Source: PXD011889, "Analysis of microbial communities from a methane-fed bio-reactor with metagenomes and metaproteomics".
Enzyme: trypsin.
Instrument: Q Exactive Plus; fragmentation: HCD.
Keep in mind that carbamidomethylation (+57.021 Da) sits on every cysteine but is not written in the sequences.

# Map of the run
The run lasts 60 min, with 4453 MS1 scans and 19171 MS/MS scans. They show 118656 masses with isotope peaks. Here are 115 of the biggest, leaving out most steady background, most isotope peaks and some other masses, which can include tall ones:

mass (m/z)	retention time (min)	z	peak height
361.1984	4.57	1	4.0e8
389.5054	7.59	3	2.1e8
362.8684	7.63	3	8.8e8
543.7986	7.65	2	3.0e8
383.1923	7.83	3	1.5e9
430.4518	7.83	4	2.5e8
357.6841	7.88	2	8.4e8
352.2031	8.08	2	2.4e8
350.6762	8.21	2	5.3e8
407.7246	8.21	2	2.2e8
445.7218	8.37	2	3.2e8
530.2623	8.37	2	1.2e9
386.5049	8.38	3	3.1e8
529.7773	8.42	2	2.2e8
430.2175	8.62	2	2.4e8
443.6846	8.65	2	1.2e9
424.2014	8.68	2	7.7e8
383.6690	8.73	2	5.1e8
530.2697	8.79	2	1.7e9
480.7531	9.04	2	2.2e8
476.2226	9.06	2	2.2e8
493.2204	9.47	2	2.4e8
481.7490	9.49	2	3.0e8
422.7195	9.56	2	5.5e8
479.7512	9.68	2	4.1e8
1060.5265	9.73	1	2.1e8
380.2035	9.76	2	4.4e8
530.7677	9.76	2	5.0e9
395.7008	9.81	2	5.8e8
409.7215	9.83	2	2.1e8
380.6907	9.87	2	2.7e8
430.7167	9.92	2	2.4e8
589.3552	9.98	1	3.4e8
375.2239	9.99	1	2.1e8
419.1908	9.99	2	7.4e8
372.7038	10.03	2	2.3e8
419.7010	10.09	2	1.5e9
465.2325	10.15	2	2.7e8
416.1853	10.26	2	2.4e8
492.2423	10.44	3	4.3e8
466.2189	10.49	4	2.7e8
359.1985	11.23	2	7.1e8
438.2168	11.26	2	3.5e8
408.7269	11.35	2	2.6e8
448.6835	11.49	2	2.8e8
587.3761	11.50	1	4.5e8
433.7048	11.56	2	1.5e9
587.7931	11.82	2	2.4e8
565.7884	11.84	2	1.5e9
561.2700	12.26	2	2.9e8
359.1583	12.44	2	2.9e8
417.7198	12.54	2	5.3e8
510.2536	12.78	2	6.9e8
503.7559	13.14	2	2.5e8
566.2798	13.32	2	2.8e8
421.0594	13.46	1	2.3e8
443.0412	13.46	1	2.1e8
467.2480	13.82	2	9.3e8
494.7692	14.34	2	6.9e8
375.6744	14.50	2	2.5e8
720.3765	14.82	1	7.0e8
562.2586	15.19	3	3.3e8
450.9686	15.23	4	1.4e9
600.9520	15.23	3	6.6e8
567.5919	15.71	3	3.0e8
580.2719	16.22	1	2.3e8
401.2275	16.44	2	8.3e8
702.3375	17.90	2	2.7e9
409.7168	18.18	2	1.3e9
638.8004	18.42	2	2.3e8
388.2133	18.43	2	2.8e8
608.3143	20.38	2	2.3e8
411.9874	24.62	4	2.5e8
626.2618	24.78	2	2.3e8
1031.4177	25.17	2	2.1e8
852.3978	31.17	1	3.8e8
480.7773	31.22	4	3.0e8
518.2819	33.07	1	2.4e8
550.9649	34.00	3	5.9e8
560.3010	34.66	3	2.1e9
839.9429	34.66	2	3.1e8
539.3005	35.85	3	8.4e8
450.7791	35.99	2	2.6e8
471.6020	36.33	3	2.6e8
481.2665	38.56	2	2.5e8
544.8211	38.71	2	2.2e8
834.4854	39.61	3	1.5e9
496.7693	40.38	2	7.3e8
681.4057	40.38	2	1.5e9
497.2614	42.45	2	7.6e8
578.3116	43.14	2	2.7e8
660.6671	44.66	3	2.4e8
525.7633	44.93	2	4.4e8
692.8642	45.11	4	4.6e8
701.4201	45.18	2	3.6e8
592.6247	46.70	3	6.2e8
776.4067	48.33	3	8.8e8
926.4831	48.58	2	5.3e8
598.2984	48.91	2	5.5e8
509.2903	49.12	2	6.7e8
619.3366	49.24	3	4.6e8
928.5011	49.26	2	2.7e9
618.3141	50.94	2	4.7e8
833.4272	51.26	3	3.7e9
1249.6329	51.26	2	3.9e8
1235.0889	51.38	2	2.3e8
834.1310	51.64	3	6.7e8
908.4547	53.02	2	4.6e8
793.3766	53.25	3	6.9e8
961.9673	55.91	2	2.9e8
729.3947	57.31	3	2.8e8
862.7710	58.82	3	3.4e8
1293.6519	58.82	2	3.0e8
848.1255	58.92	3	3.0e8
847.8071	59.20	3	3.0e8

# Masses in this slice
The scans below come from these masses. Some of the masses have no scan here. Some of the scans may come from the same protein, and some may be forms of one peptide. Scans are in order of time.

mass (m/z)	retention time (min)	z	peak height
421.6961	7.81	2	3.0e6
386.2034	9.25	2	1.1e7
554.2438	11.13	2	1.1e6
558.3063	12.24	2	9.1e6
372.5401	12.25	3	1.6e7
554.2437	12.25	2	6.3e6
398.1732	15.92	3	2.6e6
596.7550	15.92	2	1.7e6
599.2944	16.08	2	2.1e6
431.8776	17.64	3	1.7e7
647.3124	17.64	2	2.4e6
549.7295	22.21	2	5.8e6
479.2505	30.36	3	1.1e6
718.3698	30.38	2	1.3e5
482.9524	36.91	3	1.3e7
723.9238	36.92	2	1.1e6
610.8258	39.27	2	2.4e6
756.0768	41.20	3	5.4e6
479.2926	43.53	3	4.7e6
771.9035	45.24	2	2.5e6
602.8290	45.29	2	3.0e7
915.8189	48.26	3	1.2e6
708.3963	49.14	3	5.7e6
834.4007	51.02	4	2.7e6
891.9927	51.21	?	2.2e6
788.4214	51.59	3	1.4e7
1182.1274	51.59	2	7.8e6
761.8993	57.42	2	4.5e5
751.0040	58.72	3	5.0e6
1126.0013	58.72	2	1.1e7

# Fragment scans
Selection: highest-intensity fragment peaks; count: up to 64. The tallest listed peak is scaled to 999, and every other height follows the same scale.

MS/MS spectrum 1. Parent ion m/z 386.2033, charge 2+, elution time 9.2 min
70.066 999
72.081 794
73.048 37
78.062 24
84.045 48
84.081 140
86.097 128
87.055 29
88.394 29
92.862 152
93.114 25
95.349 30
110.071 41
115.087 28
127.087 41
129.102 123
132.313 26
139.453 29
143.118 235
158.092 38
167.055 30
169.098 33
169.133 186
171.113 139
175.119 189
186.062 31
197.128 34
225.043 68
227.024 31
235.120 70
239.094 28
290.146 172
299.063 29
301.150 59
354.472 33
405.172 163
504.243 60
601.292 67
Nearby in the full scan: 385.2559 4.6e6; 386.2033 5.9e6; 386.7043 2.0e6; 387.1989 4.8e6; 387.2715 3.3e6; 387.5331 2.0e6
Candidate sequences:
- VAPVDDR (favoured)
Source protein: Cysteine desulfurase (LMG27198_24450, A0A9W6GV16, Methylocystis echinoides), if the peptide is right
Interpreted peaks:
70.066	immonium P
72.081	immonium V
143.118	a2
158.092	y1-NH3
169.098	internal AP
169.133	internal PV-CO
171.113	b2
175.119	y1
197.128	internal PV
290.146	y2
301.150	y5++
405.172	y3
504.243	y4
601.292	y5

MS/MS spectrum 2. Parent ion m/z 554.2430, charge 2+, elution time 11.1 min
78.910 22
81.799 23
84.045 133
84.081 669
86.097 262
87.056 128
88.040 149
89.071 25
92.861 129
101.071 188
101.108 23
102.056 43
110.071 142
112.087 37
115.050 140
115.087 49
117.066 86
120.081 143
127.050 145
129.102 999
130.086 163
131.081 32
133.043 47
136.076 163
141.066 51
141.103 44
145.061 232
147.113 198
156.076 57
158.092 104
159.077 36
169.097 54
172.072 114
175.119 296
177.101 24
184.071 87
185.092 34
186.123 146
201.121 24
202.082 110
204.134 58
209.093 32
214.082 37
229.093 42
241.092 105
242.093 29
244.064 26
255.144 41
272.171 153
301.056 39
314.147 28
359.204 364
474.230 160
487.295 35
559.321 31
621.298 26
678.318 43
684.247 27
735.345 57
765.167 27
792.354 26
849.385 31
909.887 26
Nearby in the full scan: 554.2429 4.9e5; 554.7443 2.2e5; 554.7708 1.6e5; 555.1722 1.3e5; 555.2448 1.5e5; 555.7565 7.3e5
Candidate sequences:
- SGGGGGGGFDSPR (secure)
Source protein: Cold-shock protein (LMG27198_23040, A0A9W6GUI4, Methylocystis echinoides)
Interpreted peaks:
88.040	immonium D
112.087	immonium R-NH3
117.066	a2
120.081	immonium F
127.050	b2-H2O
145.061	b2
158.092	y1-NH3
172.072	internal GGG
175.119	y1
184.071	b3-H2O
202.082	b3
229.093	internal GGGG
241.092	b4-H2O
255.144	y2-NH3
272.171	y2
359.204	y3
474.230	y4
621.298	y5
678.318	y6
735.345	y7
849.385	y9

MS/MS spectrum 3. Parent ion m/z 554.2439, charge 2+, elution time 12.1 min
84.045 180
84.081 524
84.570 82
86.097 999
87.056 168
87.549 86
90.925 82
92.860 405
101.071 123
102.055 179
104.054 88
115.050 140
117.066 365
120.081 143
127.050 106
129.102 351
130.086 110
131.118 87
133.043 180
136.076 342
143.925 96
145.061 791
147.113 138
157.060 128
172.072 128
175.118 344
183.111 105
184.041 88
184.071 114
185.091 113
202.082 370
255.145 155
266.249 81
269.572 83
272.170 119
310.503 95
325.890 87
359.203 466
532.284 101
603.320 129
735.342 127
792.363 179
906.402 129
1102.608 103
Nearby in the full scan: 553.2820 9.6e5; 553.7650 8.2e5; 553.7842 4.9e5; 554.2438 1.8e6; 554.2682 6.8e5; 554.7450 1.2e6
Same precursor as scan 2. Recurring here: that scan's b2, b3, y1, y2, y3 and y7.
Candidate sequences:
- SGGGGGGGFDSPR (secure)
Source protein: Cold-shock protein (LMG27198_23040, A0A9W6GUI4, Methylocystis echinoides)
Interpreted peaks:
117.066	a2
120.081	immonium F
127.050	b2-H2O
145.061	b2
172.072	internal GGG
175.118	y1
184.071	b3-H2O
202.082	b3
255.145	y2-NH3
272.170	y2
359.203	y3
735.342	y7
792.363	y8
906.402	y10

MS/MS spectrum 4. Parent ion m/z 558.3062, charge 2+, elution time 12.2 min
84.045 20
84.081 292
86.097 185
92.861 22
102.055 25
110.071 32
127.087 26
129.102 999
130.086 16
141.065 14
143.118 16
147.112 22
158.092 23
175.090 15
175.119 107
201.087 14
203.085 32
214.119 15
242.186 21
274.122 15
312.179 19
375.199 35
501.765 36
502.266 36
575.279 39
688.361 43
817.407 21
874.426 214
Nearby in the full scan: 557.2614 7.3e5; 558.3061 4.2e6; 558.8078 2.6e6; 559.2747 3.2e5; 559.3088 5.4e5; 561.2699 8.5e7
Candidate sequences:
- IKGELAEAER (secure)
Source protein: ATP synthase subunit b (atpF, A0ABX6EFT6, Methylocystis rosea)
Interpreted peaks:
84.045	immonium E-H2O
84.081	immonium K-NH3
86.097	immonium L/I
102.055	immonium E
158.092	y1-NH3
175.119	y1
242.186	b2
375.199	y3
501.765	y9++
502.266	y9++ M+1
575.279	y5
688.361	y6
817.407	y7
874.426	y8

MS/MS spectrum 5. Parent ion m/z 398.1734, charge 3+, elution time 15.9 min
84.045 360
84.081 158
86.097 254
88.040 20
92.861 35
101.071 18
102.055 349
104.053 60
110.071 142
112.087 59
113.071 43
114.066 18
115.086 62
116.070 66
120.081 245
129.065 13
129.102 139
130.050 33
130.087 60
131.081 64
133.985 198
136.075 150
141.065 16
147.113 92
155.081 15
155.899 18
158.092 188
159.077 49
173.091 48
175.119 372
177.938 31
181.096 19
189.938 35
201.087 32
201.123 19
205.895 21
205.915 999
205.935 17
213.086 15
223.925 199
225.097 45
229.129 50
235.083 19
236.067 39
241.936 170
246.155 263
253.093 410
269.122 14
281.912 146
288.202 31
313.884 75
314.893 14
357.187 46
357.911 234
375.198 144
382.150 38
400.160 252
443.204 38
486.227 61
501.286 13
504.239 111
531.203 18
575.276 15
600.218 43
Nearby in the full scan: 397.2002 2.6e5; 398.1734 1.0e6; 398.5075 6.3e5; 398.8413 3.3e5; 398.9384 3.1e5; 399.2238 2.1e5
Candidate sequences:
- DHFMSAEEAR (secure)
Source protein: ATP-dependent Clp protease proteolytic subunit (clpP, A0ABX6EFE0, Methylocystis rosea)
Interpreted peaks:
84.045	immonium E-H2O
88.040	a1
102.055	immonium E
104.053	immonium M
110.071	immonium H
112.087	immonium R-NH3
120.081	immonium F
158.092	y1-NH3
175.119	y1
225.097	a2
229.129	y2-NH3
235.083	b2-H2O
246.155	y2
253.093	b2
357.187	y3-H2O
375.198	y3
382.150	b3-H2O
400.160	b3
486.227	y4-H2O
504.239	y4
531.203	b4
575.276	y5
600.218	b5-H2O

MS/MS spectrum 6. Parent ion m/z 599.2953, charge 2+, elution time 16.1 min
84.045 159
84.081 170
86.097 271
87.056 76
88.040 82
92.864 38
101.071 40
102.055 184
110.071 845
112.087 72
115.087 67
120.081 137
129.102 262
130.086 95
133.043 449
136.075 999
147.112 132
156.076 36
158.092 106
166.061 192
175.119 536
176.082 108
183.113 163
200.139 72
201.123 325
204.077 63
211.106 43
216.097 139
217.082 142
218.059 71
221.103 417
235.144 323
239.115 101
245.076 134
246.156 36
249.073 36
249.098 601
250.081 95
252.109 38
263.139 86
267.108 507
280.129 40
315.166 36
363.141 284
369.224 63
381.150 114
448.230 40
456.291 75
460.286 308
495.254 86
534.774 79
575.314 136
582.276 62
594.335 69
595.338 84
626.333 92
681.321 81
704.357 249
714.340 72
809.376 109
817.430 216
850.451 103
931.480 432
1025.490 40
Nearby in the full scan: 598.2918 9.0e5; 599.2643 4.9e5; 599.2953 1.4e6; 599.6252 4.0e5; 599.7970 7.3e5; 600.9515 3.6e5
Candidate sequences:
- EHNIEDTALR (secure)
Source protein: Ribonuclease E (rne, A0A9W6GXF8, Methylocystis echinoides)
Interpreted peaks:
84.045	immonium E-H2O
86.097	immonium L/I
87.056	immonium N
88.040	immonium D
102.055	a1
110.071	immonium H
112.087	immonium R-NH3
158.092	y1-NH3
175.119	y1
217.082	internal DT
239.115	a2
245.076	internal ED
249.098	b2-H2O
252.109	internal HN
267.108	b2
363.141	b3-H2O
381.150	b3
460.286	y4
534.774	y9++
575.314	y5
704.357	y6
931.480	y8

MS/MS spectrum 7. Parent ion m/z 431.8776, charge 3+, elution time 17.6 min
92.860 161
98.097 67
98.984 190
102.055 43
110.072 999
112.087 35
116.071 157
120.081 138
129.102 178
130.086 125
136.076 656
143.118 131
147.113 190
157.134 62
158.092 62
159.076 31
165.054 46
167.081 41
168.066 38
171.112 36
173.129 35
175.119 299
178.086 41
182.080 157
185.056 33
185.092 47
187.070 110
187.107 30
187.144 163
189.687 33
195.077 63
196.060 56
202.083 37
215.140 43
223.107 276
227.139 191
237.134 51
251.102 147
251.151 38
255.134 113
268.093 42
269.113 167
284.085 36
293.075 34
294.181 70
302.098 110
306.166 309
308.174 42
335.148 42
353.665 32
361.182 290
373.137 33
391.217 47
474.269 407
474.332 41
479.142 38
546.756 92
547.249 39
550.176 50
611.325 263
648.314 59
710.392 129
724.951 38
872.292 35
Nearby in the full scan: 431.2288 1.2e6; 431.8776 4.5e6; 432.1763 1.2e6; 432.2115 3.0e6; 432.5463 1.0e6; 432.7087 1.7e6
Candidate sequences:
- NPDDAAVHLGER (secure)
Source protein: DUF3126 family protein (F7D13_05775, A0ABX6EGG5, Methylocystis rosea)
Interpreted peaks:
102.055	immonium E
110.072	immonium H
112.087	immonium R-NH3
158.092	y1-NH3
175.119	y1
195.077	b2-NH3
302.098	internal DDA
306.166	y5++
361.182	y3
373.137	internal DDAA
391.217	y7++
474.269	y4
611.325	y5
710.392	y6

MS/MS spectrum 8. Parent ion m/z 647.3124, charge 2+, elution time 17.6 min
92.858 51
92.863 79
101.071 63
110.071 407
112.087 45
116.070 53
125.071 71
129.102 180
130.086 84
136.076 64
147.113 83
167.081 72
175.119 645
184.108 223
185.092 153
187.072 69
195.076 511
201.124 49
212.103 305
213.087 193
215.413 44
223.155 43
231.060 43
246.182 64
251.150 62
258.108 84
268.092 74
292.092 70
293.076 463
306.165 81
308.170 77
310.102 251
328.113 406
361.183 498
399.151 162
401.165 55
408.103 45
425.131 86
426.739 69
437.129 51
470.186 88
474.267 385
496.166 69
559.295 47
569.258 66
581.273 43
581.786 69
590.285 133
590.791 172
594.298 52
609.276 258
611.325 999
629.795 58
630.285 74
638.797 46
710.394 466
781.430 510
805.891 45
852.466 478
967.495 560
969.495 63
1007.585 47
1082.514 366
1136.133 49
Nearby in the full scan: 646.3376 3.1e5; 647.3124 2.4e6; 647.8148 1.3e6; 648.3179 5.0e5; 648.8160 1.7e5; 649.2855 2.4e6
Same neutral mass as scan 7, at another charge and at about the same time. Recurring here: scan 7's y1, y3, y4, y5 and y6.
Candidate sequences:
- NPDDAAVHLGER (secure)
Source protein: DUF3126 family protein (F7D13_05775, A0ABX6EGG5, Methylocystis rosea)
Interpreted peaks:
110.071	immonium H
112.087	immonium R-NH3
175.119	y1
184.108	a2
185.092	internal PD-CO
187.072	internal DA
195.076	b2-NH3
212.103	b2
213.087	internal PD
223.155	internal HL-CO
231.060	internal DD
251.150	internal HL
258.108	internal DAA
308.170	internal AVH
310.102	b3-NH3
328.113	internal PDD
361.183	y3
399.151	internal PDDA
425.131	b4-NH3
426.739	y8++
470.186	internal PDDAA
474.267	y4
496.166	b5-NH3
569.258	internal PDDAAV
590.285	y11++
590.791	y11++ M+1
594.298	y5-NH3
611.325	y5
638.797	prec-NH3++
710.394	y6
781.430	y7
852.466	y8
967.495	y9
1082.514	y10

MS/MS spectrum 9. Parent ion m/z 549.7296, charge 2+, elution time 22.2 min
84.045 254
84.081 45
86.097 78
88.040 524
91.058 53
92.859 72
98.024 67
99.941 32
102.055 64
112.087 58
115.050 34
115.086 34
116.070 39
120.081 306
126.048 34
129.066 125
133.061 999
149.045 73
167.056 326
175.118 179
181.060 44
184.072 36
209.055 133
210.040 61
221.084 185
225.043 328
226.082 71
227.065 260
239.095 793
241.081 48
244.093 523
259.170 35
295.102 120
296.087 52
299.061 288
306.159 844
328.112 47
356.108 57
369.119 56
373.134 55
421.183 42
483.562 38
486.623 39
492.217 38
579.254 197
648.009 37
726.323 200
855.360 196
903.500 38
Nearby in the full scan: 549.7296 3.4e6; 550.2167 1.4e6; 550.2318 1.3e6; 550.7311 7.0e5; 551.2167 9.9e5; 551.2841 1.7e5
Candidate sequences:
- DQEFSADMR (secure)
Source protein: a variant or close relative of Aminopeptidase N (pepN, A0A9W6LSY8, Methylocystis echinoides)
Interpreted peaks:
84.045	immonium E-H2O
88.040	a1
102.055	immonium E
112.087	immonium R-NH3
120.081	immonium F
175.118	y1
226.082	b2-H2O
227.065	b2-NH3
244.093	b2
306.159	y2
356.108	b3-NH3
373.134	b3
421.183	y3
492.217	y4
579.254	y5
726.323	y6
855.360	y7

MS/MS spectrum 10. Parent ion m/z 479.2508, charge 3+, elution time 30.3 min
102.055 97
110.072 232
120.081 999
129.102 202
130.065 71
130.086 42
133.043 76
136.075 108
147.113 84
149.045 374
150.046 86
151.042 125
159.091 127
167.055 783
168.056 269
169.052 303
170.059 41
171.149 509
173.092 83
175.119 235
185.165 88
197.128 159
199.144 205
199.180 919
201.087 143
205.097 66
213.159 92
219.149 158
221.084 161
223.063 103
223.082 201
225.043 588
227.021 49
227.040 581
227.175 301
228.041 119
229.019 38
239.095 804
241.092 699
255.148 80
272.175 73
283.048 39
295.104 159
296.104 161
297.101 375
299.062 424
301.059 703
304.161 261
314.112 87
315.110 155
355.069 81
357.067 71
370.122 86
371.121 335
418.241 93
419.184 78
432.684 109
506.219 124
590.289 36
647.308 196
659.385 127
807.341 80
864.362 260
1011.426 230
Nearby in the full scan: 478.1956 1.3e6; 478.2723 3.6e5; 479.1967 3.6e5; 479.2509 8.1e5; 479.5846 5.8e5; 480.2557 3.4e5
Candidate sequences:
- LIVVFGCGGDRDK (secure)
Source protein: UDP-N-acetylmuramoyl-L-alanyl-D-glutamate--2,6-diaminopimelate ligase (murE, A0A9W6LT45, Methylocystis echinoides)
Interpreted peaks:
120.081	immonium F
129.102	y1-H2O
130.086	y1-NH3
133.043	immonium C(cam)
147.113	y1
199.180	a2
227.175	b2
418.241	y3
432.684	y8++
506.219	y9++
590.289	y5
647.308	y6
807.341	y7
864.362	y8
1011.426	y9

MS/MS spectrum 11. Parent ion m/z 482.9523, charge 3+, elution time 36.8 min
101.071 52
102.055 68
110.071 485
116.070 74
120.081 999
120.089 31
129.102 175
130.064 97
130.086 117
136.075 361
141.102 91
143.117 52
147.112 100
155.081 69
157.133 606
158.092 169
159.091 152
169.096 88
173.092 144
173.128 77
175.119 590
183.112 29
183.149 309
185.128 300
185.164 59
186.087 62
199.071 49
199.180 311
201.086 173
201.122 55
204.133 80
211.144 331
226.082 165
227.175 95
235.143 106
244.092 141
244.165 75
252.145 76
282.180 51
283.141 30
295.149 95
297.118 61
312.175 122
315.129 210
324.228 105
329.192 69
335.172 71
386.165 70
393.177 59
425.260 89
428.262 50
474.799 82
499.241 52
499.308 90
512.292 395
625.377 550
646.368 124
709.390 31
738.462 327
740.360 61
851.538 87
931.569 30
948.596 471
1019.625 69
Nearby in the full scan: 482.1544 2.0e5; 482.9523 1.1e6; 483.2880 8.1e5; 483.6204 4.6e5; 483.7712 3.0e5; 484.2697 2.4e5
Candidate sequences:
- IAENAPLILSLHR (secure)
Source protein: Adenylosuccinate synthetase (purA, A0ABX6EM86, Methylocystis rosea)
Interpreted peaks:
102.055	immonium E
110.071	immonium H
141.102	internal AP-CO
157.133	a2
158.092	y1-NH3
169.096	internal AP
173.092	internal AE-CO
173.128	internal LS-CO
175.119	y1
183.112	internal LS-H2O
183.149	internal PL-CO
185.128	b2
186.087	internal NA
199.180	internal LI-CO
201.086	internal AE
201.122	internal LS
211.144	internal PL
226.082	internal EN-H2O
227.175	internal LI
244.092	internal EN
282.180	internal APL
283.141	internal NAP
295.149	y2-NH3
297.118	internal AEN-H2O
312.175	y2
315.129	internal AEN
324.228	internal PLI
386.165	internal AENA
425.260	y3
474.799	y8++
512.292	y4
625.377	y5
709.390	b7
738.462	y6
851.538	y7
931.569	y8-NH3
948.596	y8
1019.625	y9

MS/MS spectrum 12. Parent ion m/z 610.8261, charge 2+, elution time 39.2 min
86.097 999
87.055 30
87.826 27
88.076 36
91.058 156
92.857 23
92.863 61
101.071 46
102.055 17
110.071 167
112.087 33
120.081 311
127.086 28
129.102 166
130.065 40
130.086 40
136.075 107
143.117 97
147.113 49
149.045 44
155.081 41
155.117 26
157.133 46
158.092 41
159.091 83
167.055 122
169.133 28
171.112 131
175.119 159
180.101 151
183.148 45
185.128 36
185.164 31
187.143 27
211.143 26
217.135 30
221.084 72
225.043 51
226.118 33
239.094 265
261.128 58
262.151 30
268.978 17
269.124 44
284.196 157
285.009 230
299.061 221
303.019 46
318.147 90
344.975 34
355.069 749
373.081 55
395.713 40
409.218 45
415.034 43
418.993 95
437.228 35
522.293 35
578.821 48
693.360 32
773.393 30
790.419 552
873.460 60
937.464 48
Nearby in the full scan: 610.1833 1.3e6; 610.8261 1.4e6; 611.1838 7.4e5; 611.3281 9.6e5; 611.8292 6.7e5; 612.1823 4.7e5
Candidate sequences:
- IGIM[+15.9949]PGNIFSR (secure)
Source protein: Succinate--CoA ligase [ADP-forming] subunit alpha (sucD, A0A9W6GRA2, Methylocystis echinoides)
Interpreted peaks:
86.097	immonium L/I
87.055	immonium N
112.087	immonium R-NH3
120.081	immonium F
143.117	a2
158.092	y1-NH3
171.112	b2
175.119	y1
262.151	y2
269.124	internal PGN
284.196	b3
318.147	internal GIM[+15.9949]
395.713	y7++
409.218	y3
693.360	y6
773.393	y7-NH3
790.419	y7
873.460	y8-CH4SO

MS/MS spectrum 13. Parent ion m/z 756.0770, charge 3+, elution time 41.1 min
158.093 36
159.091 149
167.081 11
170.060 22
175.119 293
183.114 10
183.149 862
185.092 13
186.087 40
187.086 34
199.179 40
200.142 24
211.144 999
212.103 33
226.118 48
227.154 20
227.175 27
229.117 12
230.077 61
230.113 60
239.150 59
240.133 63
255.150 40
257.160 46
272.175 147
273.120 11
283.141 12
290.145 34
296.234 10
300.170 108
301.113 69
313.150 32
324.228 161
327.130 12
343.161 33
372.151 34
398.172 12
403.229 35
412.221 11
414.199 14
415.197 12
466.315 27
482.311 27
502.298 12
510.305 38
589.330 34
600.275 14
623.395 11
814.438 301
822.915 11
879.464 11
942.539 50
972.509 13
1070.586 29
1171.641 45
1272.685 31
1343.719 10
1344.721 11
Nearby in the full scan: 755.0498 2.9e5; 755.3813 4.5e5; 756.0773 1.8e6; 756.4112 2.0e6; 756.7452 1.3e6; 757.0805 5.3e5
Candidate sequences:
- PLIWLDNAATTQKPQSVIDR (secure)
Source protein: Cysteine desulfurase (LMG27198_24450, A0A9W6GV16, Methylocystis echinoides)
Interpreted peaks:
158.093	y1-NH3
159.091	immonium W
175.119	y1
183.149	a2
186.087	internal NA
199.179	internal LI-CO
211.144	b2
212.103	internal TQ-H2O
226.118	internal PQ
227.175	internal LI
229.117	internal LD
230.077	internal DN
230.113	internal TQ
257.160	internal QK
272.175	internal IW-CO
273.120	y2-NH3
290.145	y2
296.234	a3
300.170	internal IW
301.113	internal DNA
313.150	internal PQS
324.228	b3
343.161	internal LDN
372.151	internal DNAA
403.229	y3
412.221	internal PQSV
414.199	internal LDNA
415.197	internal WLD
482.311	a4
502.298	y4
510.305	b4
589.330	y5
623.395	b5
814.438	y7
942.539	y8
1070.586	y9
1171.641	y10
1272.685	y11
1343.719	y12
1344.721	y12 M+1

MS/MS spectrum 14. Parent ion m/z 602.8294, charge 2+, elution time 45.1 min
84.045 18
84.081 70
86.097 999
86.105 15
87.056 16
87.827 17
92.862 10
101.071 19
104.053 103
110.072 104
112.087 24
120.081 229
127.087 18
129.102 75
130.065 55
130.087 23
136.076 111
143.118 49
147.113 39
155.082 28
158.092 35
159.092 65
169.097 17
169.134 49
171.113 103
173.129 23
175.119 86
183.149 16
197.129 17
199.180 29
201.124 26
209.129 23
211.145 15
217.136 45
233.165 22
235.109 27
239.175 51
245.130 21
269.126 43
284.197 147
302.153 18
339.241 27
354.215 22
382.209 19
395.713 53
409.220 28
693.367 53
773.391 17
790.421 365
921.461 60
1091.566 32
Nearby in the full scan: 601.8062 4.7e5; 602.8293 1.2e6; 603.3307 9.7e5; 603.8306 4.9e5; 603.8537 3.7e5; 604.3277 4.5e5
Relative to scan 12, this peptide measures about 15.99 Da lighter. The peaks in common include scan 12's b2, b3, y1, y3, y6, y7 and y7++.
Candidate sequences:
- IGIMPGNIFSR (secure)
Source protein: Succinate--CoA ligase [ADP-forming] subunit alpha (sucD, A0A9W6GRA2, Methylocystis echinoides)
Interpreted peaks:
86.097	immonium L/I
87.056	immonium N
104.053	immonium M
112.087	immonium R-NH3
120.081	immonium F
127.087	internal PG-CO
143.118	a2
155.082	internal PG
158.092	y1-NH3
171.113	b2
175.119	y1
217.136	internal IM-CO
235.109	internal FS
245.130	internal IM
269.126	internal PGN
284.197	b3
302.153	internal GIM
382.209	internal PGNI
395.713	y7++
409.220	y3
693.367	y6
773.391	y7-NH3
790.421	y7
921.461	y8
1091.566	y10

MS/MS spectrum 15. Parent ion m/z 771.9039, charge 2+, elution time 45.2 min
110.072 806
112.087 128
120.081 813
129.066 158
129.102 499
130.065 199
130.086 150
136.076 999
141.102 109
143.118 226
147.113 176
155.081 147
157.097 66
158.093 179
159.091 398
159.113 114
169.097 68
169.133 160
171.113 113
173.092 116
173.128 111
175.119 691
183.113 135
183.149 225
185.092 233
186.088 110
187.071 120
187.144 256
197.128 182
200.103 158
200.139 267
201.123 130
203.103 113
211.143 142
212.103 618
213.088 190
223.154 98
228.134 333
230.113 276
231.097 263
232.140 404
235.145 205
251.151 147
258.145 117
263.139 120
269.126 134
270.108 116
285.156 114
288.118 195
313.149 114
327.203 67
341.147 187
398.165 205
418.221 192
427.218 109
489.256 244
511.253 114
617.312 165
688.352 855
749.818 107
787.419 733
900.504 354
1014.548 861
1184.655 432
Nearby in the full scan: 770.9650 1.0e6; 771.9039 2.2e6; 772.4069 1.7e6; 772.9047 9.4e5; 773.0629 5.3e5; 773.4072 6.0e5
Candidate sequences:
- GATEGINLVAQAWGR (secure)
Source protein: Cysteine desulfurase (LMG27198_24450, A0A9W6GV16, Methylocystis echinoides)
Interpreted peaks:
112.087	immonium R-NH3
129.066	b2
143.118	internal GI-CO
155.081	internal AT-H2O
158.093	y1-NH3
159.091	immonium W
171.113	internal GI
173.092	internal AT
175.119	y1
187.071	internal EG
200.103	internal AQ
200.139	internal IN-CO
203.103	internal TE-CO
212.103	b3-H2O
213.088	internal TE-H2O
228.134	internal IN
230.113	b3
231.097	internal TE
232.140	y2
270.108	internal TEG-H2O
285.156	internal GIN
288.118	internal TEG
327.203	internal NLV
341.147	b4-H2O
398.165	b5-H2O
418.221	y3
489.256	y4
511.253	b6-H2O
617.312	y5
688.352	y6
787.419	y7
900.504	y8
1014.548	y9
1184.655	y11

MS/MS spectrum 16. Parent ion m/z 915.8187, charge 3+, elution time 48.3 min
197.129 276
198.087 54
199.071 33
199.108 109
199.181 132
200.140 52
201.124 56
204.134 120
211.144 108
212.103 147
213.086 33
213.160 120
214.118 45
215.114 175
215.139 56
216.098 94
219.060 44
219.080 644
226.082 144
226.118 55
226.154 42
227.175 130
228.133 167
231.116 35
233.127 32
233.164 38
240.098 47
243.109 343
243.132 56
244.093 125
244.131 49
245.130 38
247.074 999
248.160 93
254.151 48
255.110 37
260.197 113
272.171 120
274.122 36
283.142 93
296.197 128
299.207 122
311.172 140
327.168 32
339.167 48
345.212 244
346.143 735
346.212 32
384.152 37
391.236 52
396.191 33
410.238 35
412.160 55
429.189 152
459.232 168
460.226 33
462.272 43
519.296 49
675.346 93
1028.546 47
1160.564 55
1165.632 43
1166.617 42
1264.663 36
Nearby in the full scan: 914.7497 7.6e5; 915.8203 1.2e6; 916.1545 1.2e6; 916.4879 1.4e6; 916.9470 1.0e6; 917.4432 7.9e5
Candidate sequences:
- DMVLLEQSGVNPVVVHGGGPQIGAMLK (probable)
Source protein: Acetylglutamate kinase (argB, A0A3G8M0Z5, Methylocystis rosea)
Interpreted peaks:
212.103	internal GGP
219.080	a2
226.118	internal SGV-H2O
244.131	internal SGV
247.074	b2
260.197	y2
283.142	internal GPQ
296.197	internal PVV
311.172	internal VNP
346.143	b3
391.236	y3
410.238	internal VNPV
459.232	b4
462.272	y4
519.296	y5
1028.546	y11
1165.632	y12
1264.663	y13

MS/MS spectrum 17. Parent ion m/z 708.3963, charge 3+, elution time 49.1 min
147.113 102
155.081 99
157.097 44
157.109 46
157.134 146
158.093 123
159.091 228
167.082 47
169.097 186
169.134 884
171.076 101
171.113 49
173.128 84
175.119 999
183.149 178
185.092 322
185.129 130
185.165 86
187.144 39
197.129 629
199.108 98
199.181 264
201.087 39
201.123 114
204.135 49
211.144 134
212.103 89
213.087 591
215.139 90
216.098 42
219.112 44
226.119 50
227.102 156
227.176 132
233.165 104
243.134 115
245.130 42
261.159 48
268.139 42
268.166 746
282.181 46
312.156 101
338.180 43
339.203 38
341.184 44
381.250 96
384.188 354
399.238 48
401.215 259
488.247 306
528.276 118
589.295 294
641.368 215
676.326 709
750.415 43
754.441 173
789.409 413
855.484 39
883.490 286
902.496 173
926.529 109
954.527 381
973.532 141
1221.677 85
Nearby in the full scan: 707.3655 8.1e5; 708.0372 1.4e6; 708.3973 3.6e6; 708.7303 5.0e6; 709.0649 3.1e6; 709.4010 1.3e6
Candidate sequences:
- RVE[+14.0157]ELIEAPVALLSTSPER (favoured)
- R[+14.0157]VEELIEAPVALLSTSPER (outside chance)
- RVEE[+14.0157]LIEAPVALLSTSPER (outside chance)
Source protein: Adenylosuccinate synthetase (purA, A0ABX6EM86, Methylocystis rosea)
Interpreted peaks (first sequence):
157.097	internal SP-CO
157.109	y1-H2O
157.134	internal AL-CO
158.093	y1-NH3
167.082	internal SP-H2O
169.097	internal AP
169.134	internal PV-CO
171.113	internal VA
173.128	internal LS-CO
175.119	y1
185.092	internal SP
185.129	internal AL
197.129	internal PV
199.108	internal PE-CO
199.181	internal LI-CO
201.087	internal EA
201.123	internal LS
215.139	internal VE[+14.0157]-CO
227.102	internal PE
227.176	internal LI
243.134	internal VE[+14.0157]
268.166	internal APV
339.203	internal APVA
381.250	internal PVAL
384.188	y3-NH3
399.238	b3
401.215	y3
488.247	y4
528.276	b4
589.295	y5
641.368	b5
676.326	y6
754.441	b6
789.409	y7
883.490	b7
902.496	y8
926.529	a8
954.527	b8
973.532	y9
1221.677	b11

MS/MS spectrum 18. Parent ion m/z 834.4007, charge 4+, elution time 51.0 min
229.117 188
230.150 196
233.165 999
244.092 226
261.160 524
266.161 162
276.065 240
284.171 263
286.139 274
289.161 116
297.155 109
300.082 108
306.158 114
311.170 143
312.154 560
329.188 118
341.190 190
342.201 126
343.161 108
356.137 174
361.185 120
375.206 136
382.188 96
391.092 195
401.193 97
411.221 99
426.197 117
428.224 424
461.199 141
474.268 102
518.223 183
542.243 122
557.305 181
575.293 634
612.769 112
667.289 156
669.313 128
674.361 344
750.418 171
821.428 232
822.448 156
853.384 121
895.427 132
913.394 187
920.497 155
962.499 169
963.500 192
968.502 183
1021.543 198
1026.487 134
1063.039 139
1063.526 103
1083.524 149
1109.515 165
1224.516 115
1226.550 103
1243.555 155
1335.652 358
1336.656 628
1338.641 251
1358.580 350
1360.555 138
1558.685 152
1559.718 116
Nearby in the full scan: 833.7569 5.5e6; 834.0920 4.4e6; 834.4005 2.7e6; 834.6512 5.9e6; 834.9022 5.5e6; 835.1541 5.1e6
Candidate sequences:
- VLIDGAQSVSHMPVDVQSIDCDFFVFSGHK (probable)
Source protein: Cysteine desulfurase (LMG27198_24450, A0A9W6GV16, Methylocystis echinoides)
Interpreted peaks:
244.092	internal DGA
266.161	y2-H2O
284.171	y2
286.139	internal IDG
312.154	internal PVD
341.190	y3
342.201	internal LID
343.161	internal DVQ
356.137	internal SHM
391.092	internal DCD
411.221	y7++
428.224	y4
575.293	y5
674.361	y6
821.428	y7
968.502	y8
1083.524	y9
1226.550	y21++
1243.555	y10
1358.580	y11
1558.685	y13

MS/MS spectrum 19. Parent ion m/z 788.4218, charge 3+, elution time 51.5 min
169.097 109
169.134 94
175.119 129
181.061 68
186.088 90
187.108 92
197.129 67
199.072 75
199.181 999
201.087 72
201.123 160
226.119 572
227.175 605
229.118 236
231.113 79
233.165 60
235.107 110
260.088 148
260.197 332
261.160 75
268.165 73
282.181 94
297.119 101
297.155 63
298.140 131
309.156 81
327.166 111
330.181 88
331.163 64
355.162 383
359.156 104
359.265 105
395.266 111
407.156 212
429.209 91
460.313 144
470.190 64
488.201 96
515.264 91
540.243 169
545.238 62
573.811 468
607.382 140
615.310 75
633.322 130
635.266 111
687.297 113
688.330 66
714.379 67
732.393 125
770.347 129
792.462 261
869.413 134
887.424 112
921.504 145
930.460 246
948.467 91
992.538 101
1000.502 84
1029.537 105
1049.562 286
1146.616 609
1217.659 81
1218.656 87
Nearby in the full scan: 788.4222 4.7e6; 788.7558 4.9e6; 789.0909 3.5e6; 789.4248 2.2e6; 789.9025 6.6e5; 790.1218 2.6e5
Candidate sequences:
- LLFSGDVESVVAPGAEGQFTVLK (secure)
Source protein: ATP synthase epsilon chain (atpC, A0A9W6GXS2, Methylocystis echinoides)
Interpreted peaks:
169.097	internal AP
186.088	internal GQ
187.108	internal SV
199.181	a2
201.087	internal AE
201.123	internal TV
226.119	internal APG
227.175	b2
229.118	internal VE
233.165	internal LF-CO
235.107	internal FS
260.088	internal SGD
260.197	y2
261.160	internal LF
268.165	internal VAP
297.155	internal APGA
355.162	internal PGAE
359.156	internal SGDV
359.265	y3
407.156	internal FSGD
460.313	y4
540.243	internal PGAEGQ
573.811	y11++
607.382	y5
615.310	b6-H2O
633.322	b6
714.379	b7-H2O
732.393	b7
792.462	y7
921.504	y8
930.460	b9-H2O
948.467	b9
992.538	y9
1049.562	y10

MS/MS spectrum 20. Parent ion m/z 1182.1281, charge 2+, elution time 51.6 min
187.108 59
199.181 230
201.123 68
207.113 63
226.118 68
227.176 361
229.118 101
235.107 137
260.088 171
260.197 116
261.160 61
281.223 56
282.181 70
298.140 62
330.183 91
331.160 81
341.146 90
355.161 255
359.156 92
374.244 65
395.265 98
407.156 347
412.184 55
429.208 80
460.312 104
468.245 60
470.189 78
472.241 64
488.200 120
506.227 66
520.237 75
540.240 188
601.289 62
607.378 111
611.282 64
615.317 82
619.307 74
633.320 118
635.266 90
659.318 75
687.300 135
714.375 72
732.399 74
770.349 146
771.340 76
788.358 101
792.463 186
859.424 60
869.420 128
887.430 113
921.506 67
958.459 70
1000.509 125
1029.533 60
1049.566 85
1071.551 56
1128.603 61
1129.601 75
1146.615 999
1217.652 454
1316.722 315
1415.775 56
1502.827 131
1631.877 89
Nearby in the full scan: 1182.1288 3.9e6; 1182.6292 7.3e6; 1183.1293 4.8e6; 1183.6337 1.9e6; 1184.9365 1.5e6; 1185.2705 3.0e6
Same neutral mass as scan 19, at another charge and at about the same time. The peaks in common include scan 19's b6, b7, y2, y4, y5, y7, y8 and y10.
Candidate sequences:
- LLFSGDVESVVAPGAEGQFTVLK (secure)
Source protein: ATP synthase epsilon chain (atpC, A0A9W6GXS2, Methylocystis echinoides)
Interpreted peaks:
187.108	internal SV
199.181	a2
201.123	internal TV
207.113	internal FS-CO
226.118	internal APG
227.176	b2
229.118	internal VE
235.107	internal FS
260.088	internal SGD
260.197	y2
261.160	internal LF
355.161	internal PGAE
359.156	internal SGDV
374.244	b3
407.156	internal FSGD
412.184	internal PGAEG
460.312	y4
540.240	internal PGAEGQ
607.378	y5
615.317	b6-H2O
633.320	b6
714.375	b7-H2O
732.399	b7
792.463	y7
921.506	y8
1029.533	b10-H2O
1049.566	y10
1128.603	b11-H2O
1129.601	y11-NH3
1146.615	b11
1217.652	b12
1316.722	y13
1415.775	y14
1502.827	y15
1631.877	y16

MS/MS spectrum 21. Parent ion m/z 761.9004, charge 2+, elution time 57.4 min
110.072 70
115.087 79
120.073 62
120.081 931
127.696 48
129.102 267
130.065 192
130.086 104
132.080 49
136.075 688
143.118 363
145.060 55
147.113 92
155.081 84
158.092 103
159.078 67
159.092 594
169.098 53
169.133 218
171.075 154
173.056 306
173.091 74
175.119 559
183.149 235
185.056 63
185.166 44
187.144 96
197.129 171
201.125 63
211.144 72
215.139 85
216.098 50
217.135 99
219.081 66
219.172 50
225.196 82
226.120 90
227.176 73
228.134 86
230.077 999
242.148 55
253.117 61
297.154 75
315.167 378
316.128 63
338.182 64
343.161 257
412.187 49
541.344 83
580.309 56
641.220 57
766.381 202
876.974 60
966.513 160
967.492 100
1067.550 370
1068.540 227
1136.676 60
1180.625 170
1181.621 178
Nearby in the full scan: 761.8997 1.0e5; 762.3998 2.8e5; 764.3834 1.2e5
Candidate sequences:
- DGGILTSIWELYR (secure)
Source protein: Phosphoenolpyruvate carboxylase (ppc, A0A9W6LQN1, Methylocystis echinoides)
Interpreted peaks:
136.075	immonium Y
145.060	a2
158.092	y1-NH3
159.092	immonium W
173.056	b2
175.119	y1
187.144	internal LT-CO
197.129	internal LT-H2O
201.125	internal SI
215.139	internal LT
227.176	internal IL
228.134	internal GGI
230.077	b3
315.167	a4
316.128	internal WE
338.182	y2
343.161	b4
580.309	y4
766.381	y5
1067.550	y8
1180.625	y9
1181.621	y9 M+1

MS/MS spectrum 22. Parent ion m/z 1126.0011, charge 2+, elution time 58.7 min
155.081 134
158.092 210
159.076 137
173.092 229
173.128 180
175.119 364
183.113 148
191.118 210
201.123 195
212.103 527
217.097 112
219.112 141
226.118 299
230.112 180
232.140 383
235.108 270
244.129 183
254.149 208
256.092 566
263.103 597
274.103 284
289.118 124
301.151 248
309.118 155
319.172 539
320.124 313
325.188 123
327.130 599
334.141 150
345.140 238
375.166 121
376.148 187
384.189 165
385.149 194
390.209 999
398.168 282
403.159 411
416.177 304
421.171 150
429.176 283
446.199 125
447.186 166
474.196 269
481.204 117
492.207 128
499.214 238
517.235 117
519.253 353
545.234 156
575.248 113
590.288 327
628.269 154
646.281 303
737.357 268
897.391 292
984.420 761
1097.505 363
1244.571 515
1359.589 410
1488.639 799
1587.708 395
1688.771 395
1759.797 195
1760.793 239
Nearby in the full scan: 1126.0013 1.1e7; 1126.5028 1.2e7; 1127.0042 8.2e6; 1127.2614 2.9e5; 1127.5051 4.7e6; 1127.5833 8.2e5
Candidate sequences:
- FDGTAATVEDFLSCFAEASGR (secure)
Source protein: Aminopeptidase N (pepN, A0A9W6LSY8, Methylocystis echinoides)
Interpreted peaks:
155.081	internal TA-H2O
158.092	y1-NH3
159.076	internal GT
173.092	internal TA
173.128	internal TV-CO
175.119	y1
183.113	internal TV-H2O
191.118	internal FA-CO
201.123	internal TV
212.103	internal GTA-H2O
219.112	internal FA
226.118	internal TAA-H2O
230.112	internal GTA
232.140	y2
235.108	a2
244.129	internal TAA
256.092	internal DGT-H2O
263.103	b2
274.103	internal DGT
301.151	internal GTAA
319.172	y3
320.124	b3
345.140	internal DGTA
390.209	y4
403.159	b4-H2O
421.171	b4
474.196	b5-H2O
492.207	b5
519.253	y5
545.234	b6-H2O
590.288	y6
646.281	b7-H2O
737.357	y7
897.391	y8
984.420	y9
1097.505	y10
1244.571	y11
1359.589	y12
1488.639	y13
1587.708	y14
1688.771	y15
1759.797	y16
1760.793	y16 M+1

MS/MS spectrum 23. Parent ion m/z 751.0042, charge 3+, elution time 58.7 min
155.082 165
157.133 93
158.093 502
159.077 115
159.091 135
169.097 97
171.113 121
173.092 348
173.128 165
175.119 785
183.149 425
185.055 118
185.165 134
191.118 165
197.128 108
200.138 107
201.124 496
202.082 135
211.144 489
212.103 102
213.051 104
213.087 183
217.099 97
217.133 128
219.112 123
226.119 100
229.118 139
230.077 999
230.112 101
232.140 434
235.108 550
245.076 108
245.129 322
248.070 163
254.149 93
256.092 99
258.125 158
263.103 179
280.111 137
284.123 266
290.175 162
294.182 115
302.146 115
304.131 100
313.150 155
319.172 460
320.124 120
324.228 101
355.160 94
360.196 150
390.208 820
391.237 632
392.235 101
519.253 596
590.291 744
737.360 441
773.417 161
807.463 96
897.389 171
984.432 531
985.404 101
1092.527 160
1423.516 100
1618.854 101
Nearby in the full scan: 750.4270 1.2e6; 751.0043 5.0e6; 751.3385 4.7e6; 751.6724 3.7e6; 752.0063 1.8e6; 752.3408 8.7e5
The same neutral mass as scan 22, at another charge and at about the same time. Shared peaks include that scan's y2, y3, y4, y5, y6, y7, y8 and y9.
Candidate sequences:
- FDGTAATVEDFLSCFAEASGR (secure)
Source protein: Aminopeptidase N (pepN, A0A9W6LSY8, Methylocystis echinoides)
Interpreted peaks:
155.082	internal TA-H2O
158.093	y1-NH3
159.077	internal GT
173.092	internal TA
173.128	internal TV-CO
175.119	y1
191.118	internal FA-CO
201.124	internal TV
212.103	internal GTA-H2O
219.112	internal FA
229.118	internal VE
230.112	internal GTA
232.140	y2
235.108	a2
245.076	internal ED
248.070	internal SC
263.103	b2
302.146	y3-NH3
319.172	y3
320.124	b3
390.208	y4
519.253	y5
590.291	y6
737.360	y7
897.389	y8
984.432	y9

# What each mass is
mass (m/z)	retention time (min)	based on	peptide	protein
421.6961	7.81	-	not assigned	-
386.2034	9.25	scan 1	VAPVDDR (uncertain)	Cysteine desulfurase (A0A9W6GV16), if the peptide is right
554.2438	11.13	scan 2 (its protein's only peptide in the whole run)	SGGGGGGGFDSPR	Cold-shock protein (A0A9W6GUI4) (rests on one peptide)
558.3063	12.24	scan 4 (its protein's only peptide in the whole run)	IKGELAEAER	atpF (rests on one peptide)
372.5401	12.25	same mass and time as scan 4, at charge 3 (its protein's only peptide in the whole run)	IKGELAEAER	atpF (rests on one peptide)
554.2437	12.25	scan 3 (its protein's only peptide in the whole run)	SGGGGGGGFDSPR	Cold-shock protein (A0A9W6GUI4) (rests on one peptide)
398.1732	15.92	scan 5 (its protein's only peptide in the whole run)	DHFMSAEEAR	clpP (rests on one peptide)
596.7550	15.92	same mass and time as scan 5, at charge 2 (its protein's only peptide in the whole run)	DHFMSAEEAR	clpP (rests on one peptide)
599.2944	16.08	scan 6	EHNIEDTALR	rne
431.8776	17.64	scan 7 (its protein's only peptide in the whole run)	NPDDAAVHLGER	DUF3126 family protein (A0ABX6EGG5) (rests on one peptide)
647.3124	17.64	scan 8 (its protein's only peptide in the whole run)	NPDDAAVHLGER	DUF3126 family protein (A0ABX6EGG5) (rests on one peptide)
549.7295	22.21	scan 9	DQEFSADMR	a variant or close relative of pepN
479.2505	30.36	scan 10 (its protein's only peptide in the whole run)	LIVVFGCGGDRDK	murE (rests on one peptide)
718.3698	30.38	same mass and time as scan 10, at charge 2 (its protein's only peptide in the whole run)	LIVVFGCGGDRDK	murE (rests on one peptide)
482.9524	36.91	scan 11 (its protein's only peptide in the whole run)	IAENAPLILSLHR	purA (rests on one peptide)
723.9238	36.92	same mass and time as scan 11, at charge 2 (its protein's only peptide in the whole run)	IAENAPLILSLHR	purA (rests on one peptide)
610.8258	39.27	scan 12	IGIM[+15.9949]PGNIFSR	sucD
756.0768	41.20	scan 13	PLIWLDNAATTQKPQSVIDR	Cysteine desulfurase (A0A9W6GV16)
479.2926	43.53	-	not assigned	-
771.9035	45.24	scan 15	GATEGINLVAQAWGR	Cysteine desulfurase (A0A9W6GV16)
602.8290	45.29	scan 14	IGIMPGNIFSR	sucD
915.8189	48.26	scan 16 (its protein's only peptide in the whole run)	DMVLLEQSGVNPVVVHGGGPQIGAMLK	argB (rests on one peptide)
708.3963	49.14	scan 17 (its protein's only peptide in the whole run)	RVE[+14.0157]ELIEAPVALLSTSPER (site uncertain)	purA (rests on one peptide)
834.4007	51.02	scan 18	VLIDGAQSVSHMPVDVQSIDCDFFVFSGHK	Cysteine desulfurase (A0A9W6GV16)
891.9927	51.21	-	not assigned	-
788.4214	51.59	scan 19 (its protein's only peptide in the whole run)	LLFSGDVESVVAPGAEGQFTVLK	atpC (rests on one peptide)
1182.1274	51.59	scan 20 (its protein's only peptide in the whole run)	LLFSGDVESVVAPGAEGQFTVLK	atpC (rests on one peptide)
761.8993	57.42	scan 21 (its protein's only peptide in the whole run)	DGGILTSIWELYR	ppc (rests on one peptide)
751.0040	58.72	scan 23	FDGTAATVEDFLSCFAEASGR	pepN
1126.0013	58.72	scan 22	FDGTAATVEDFLSCFAEASGR	pepN

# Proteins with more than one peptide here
- Scans 9, 22 and 23: 2 peptides of Aminopeptidase N (pepN, A0A9W6LSY8, Methylocystis echinoides) or of its close relatives.
- Scans 11 and 17: 2 peptides of Adenylosuccinate synthetase (purA, A0ABX6EM86, Methylocystis rosea). These scans cover residues 100-112 and 400-418 of its 430 residues.
- Scans 13, 15 and 18: 3 peptides of Cysteine desulfurase (LMG27198_24450, A0A9W6GV16, Methylocystis echinoides). These scans cover residues 369-388, 439-453 and 543-572 of its 752 residues. Scan 1 may belong here too.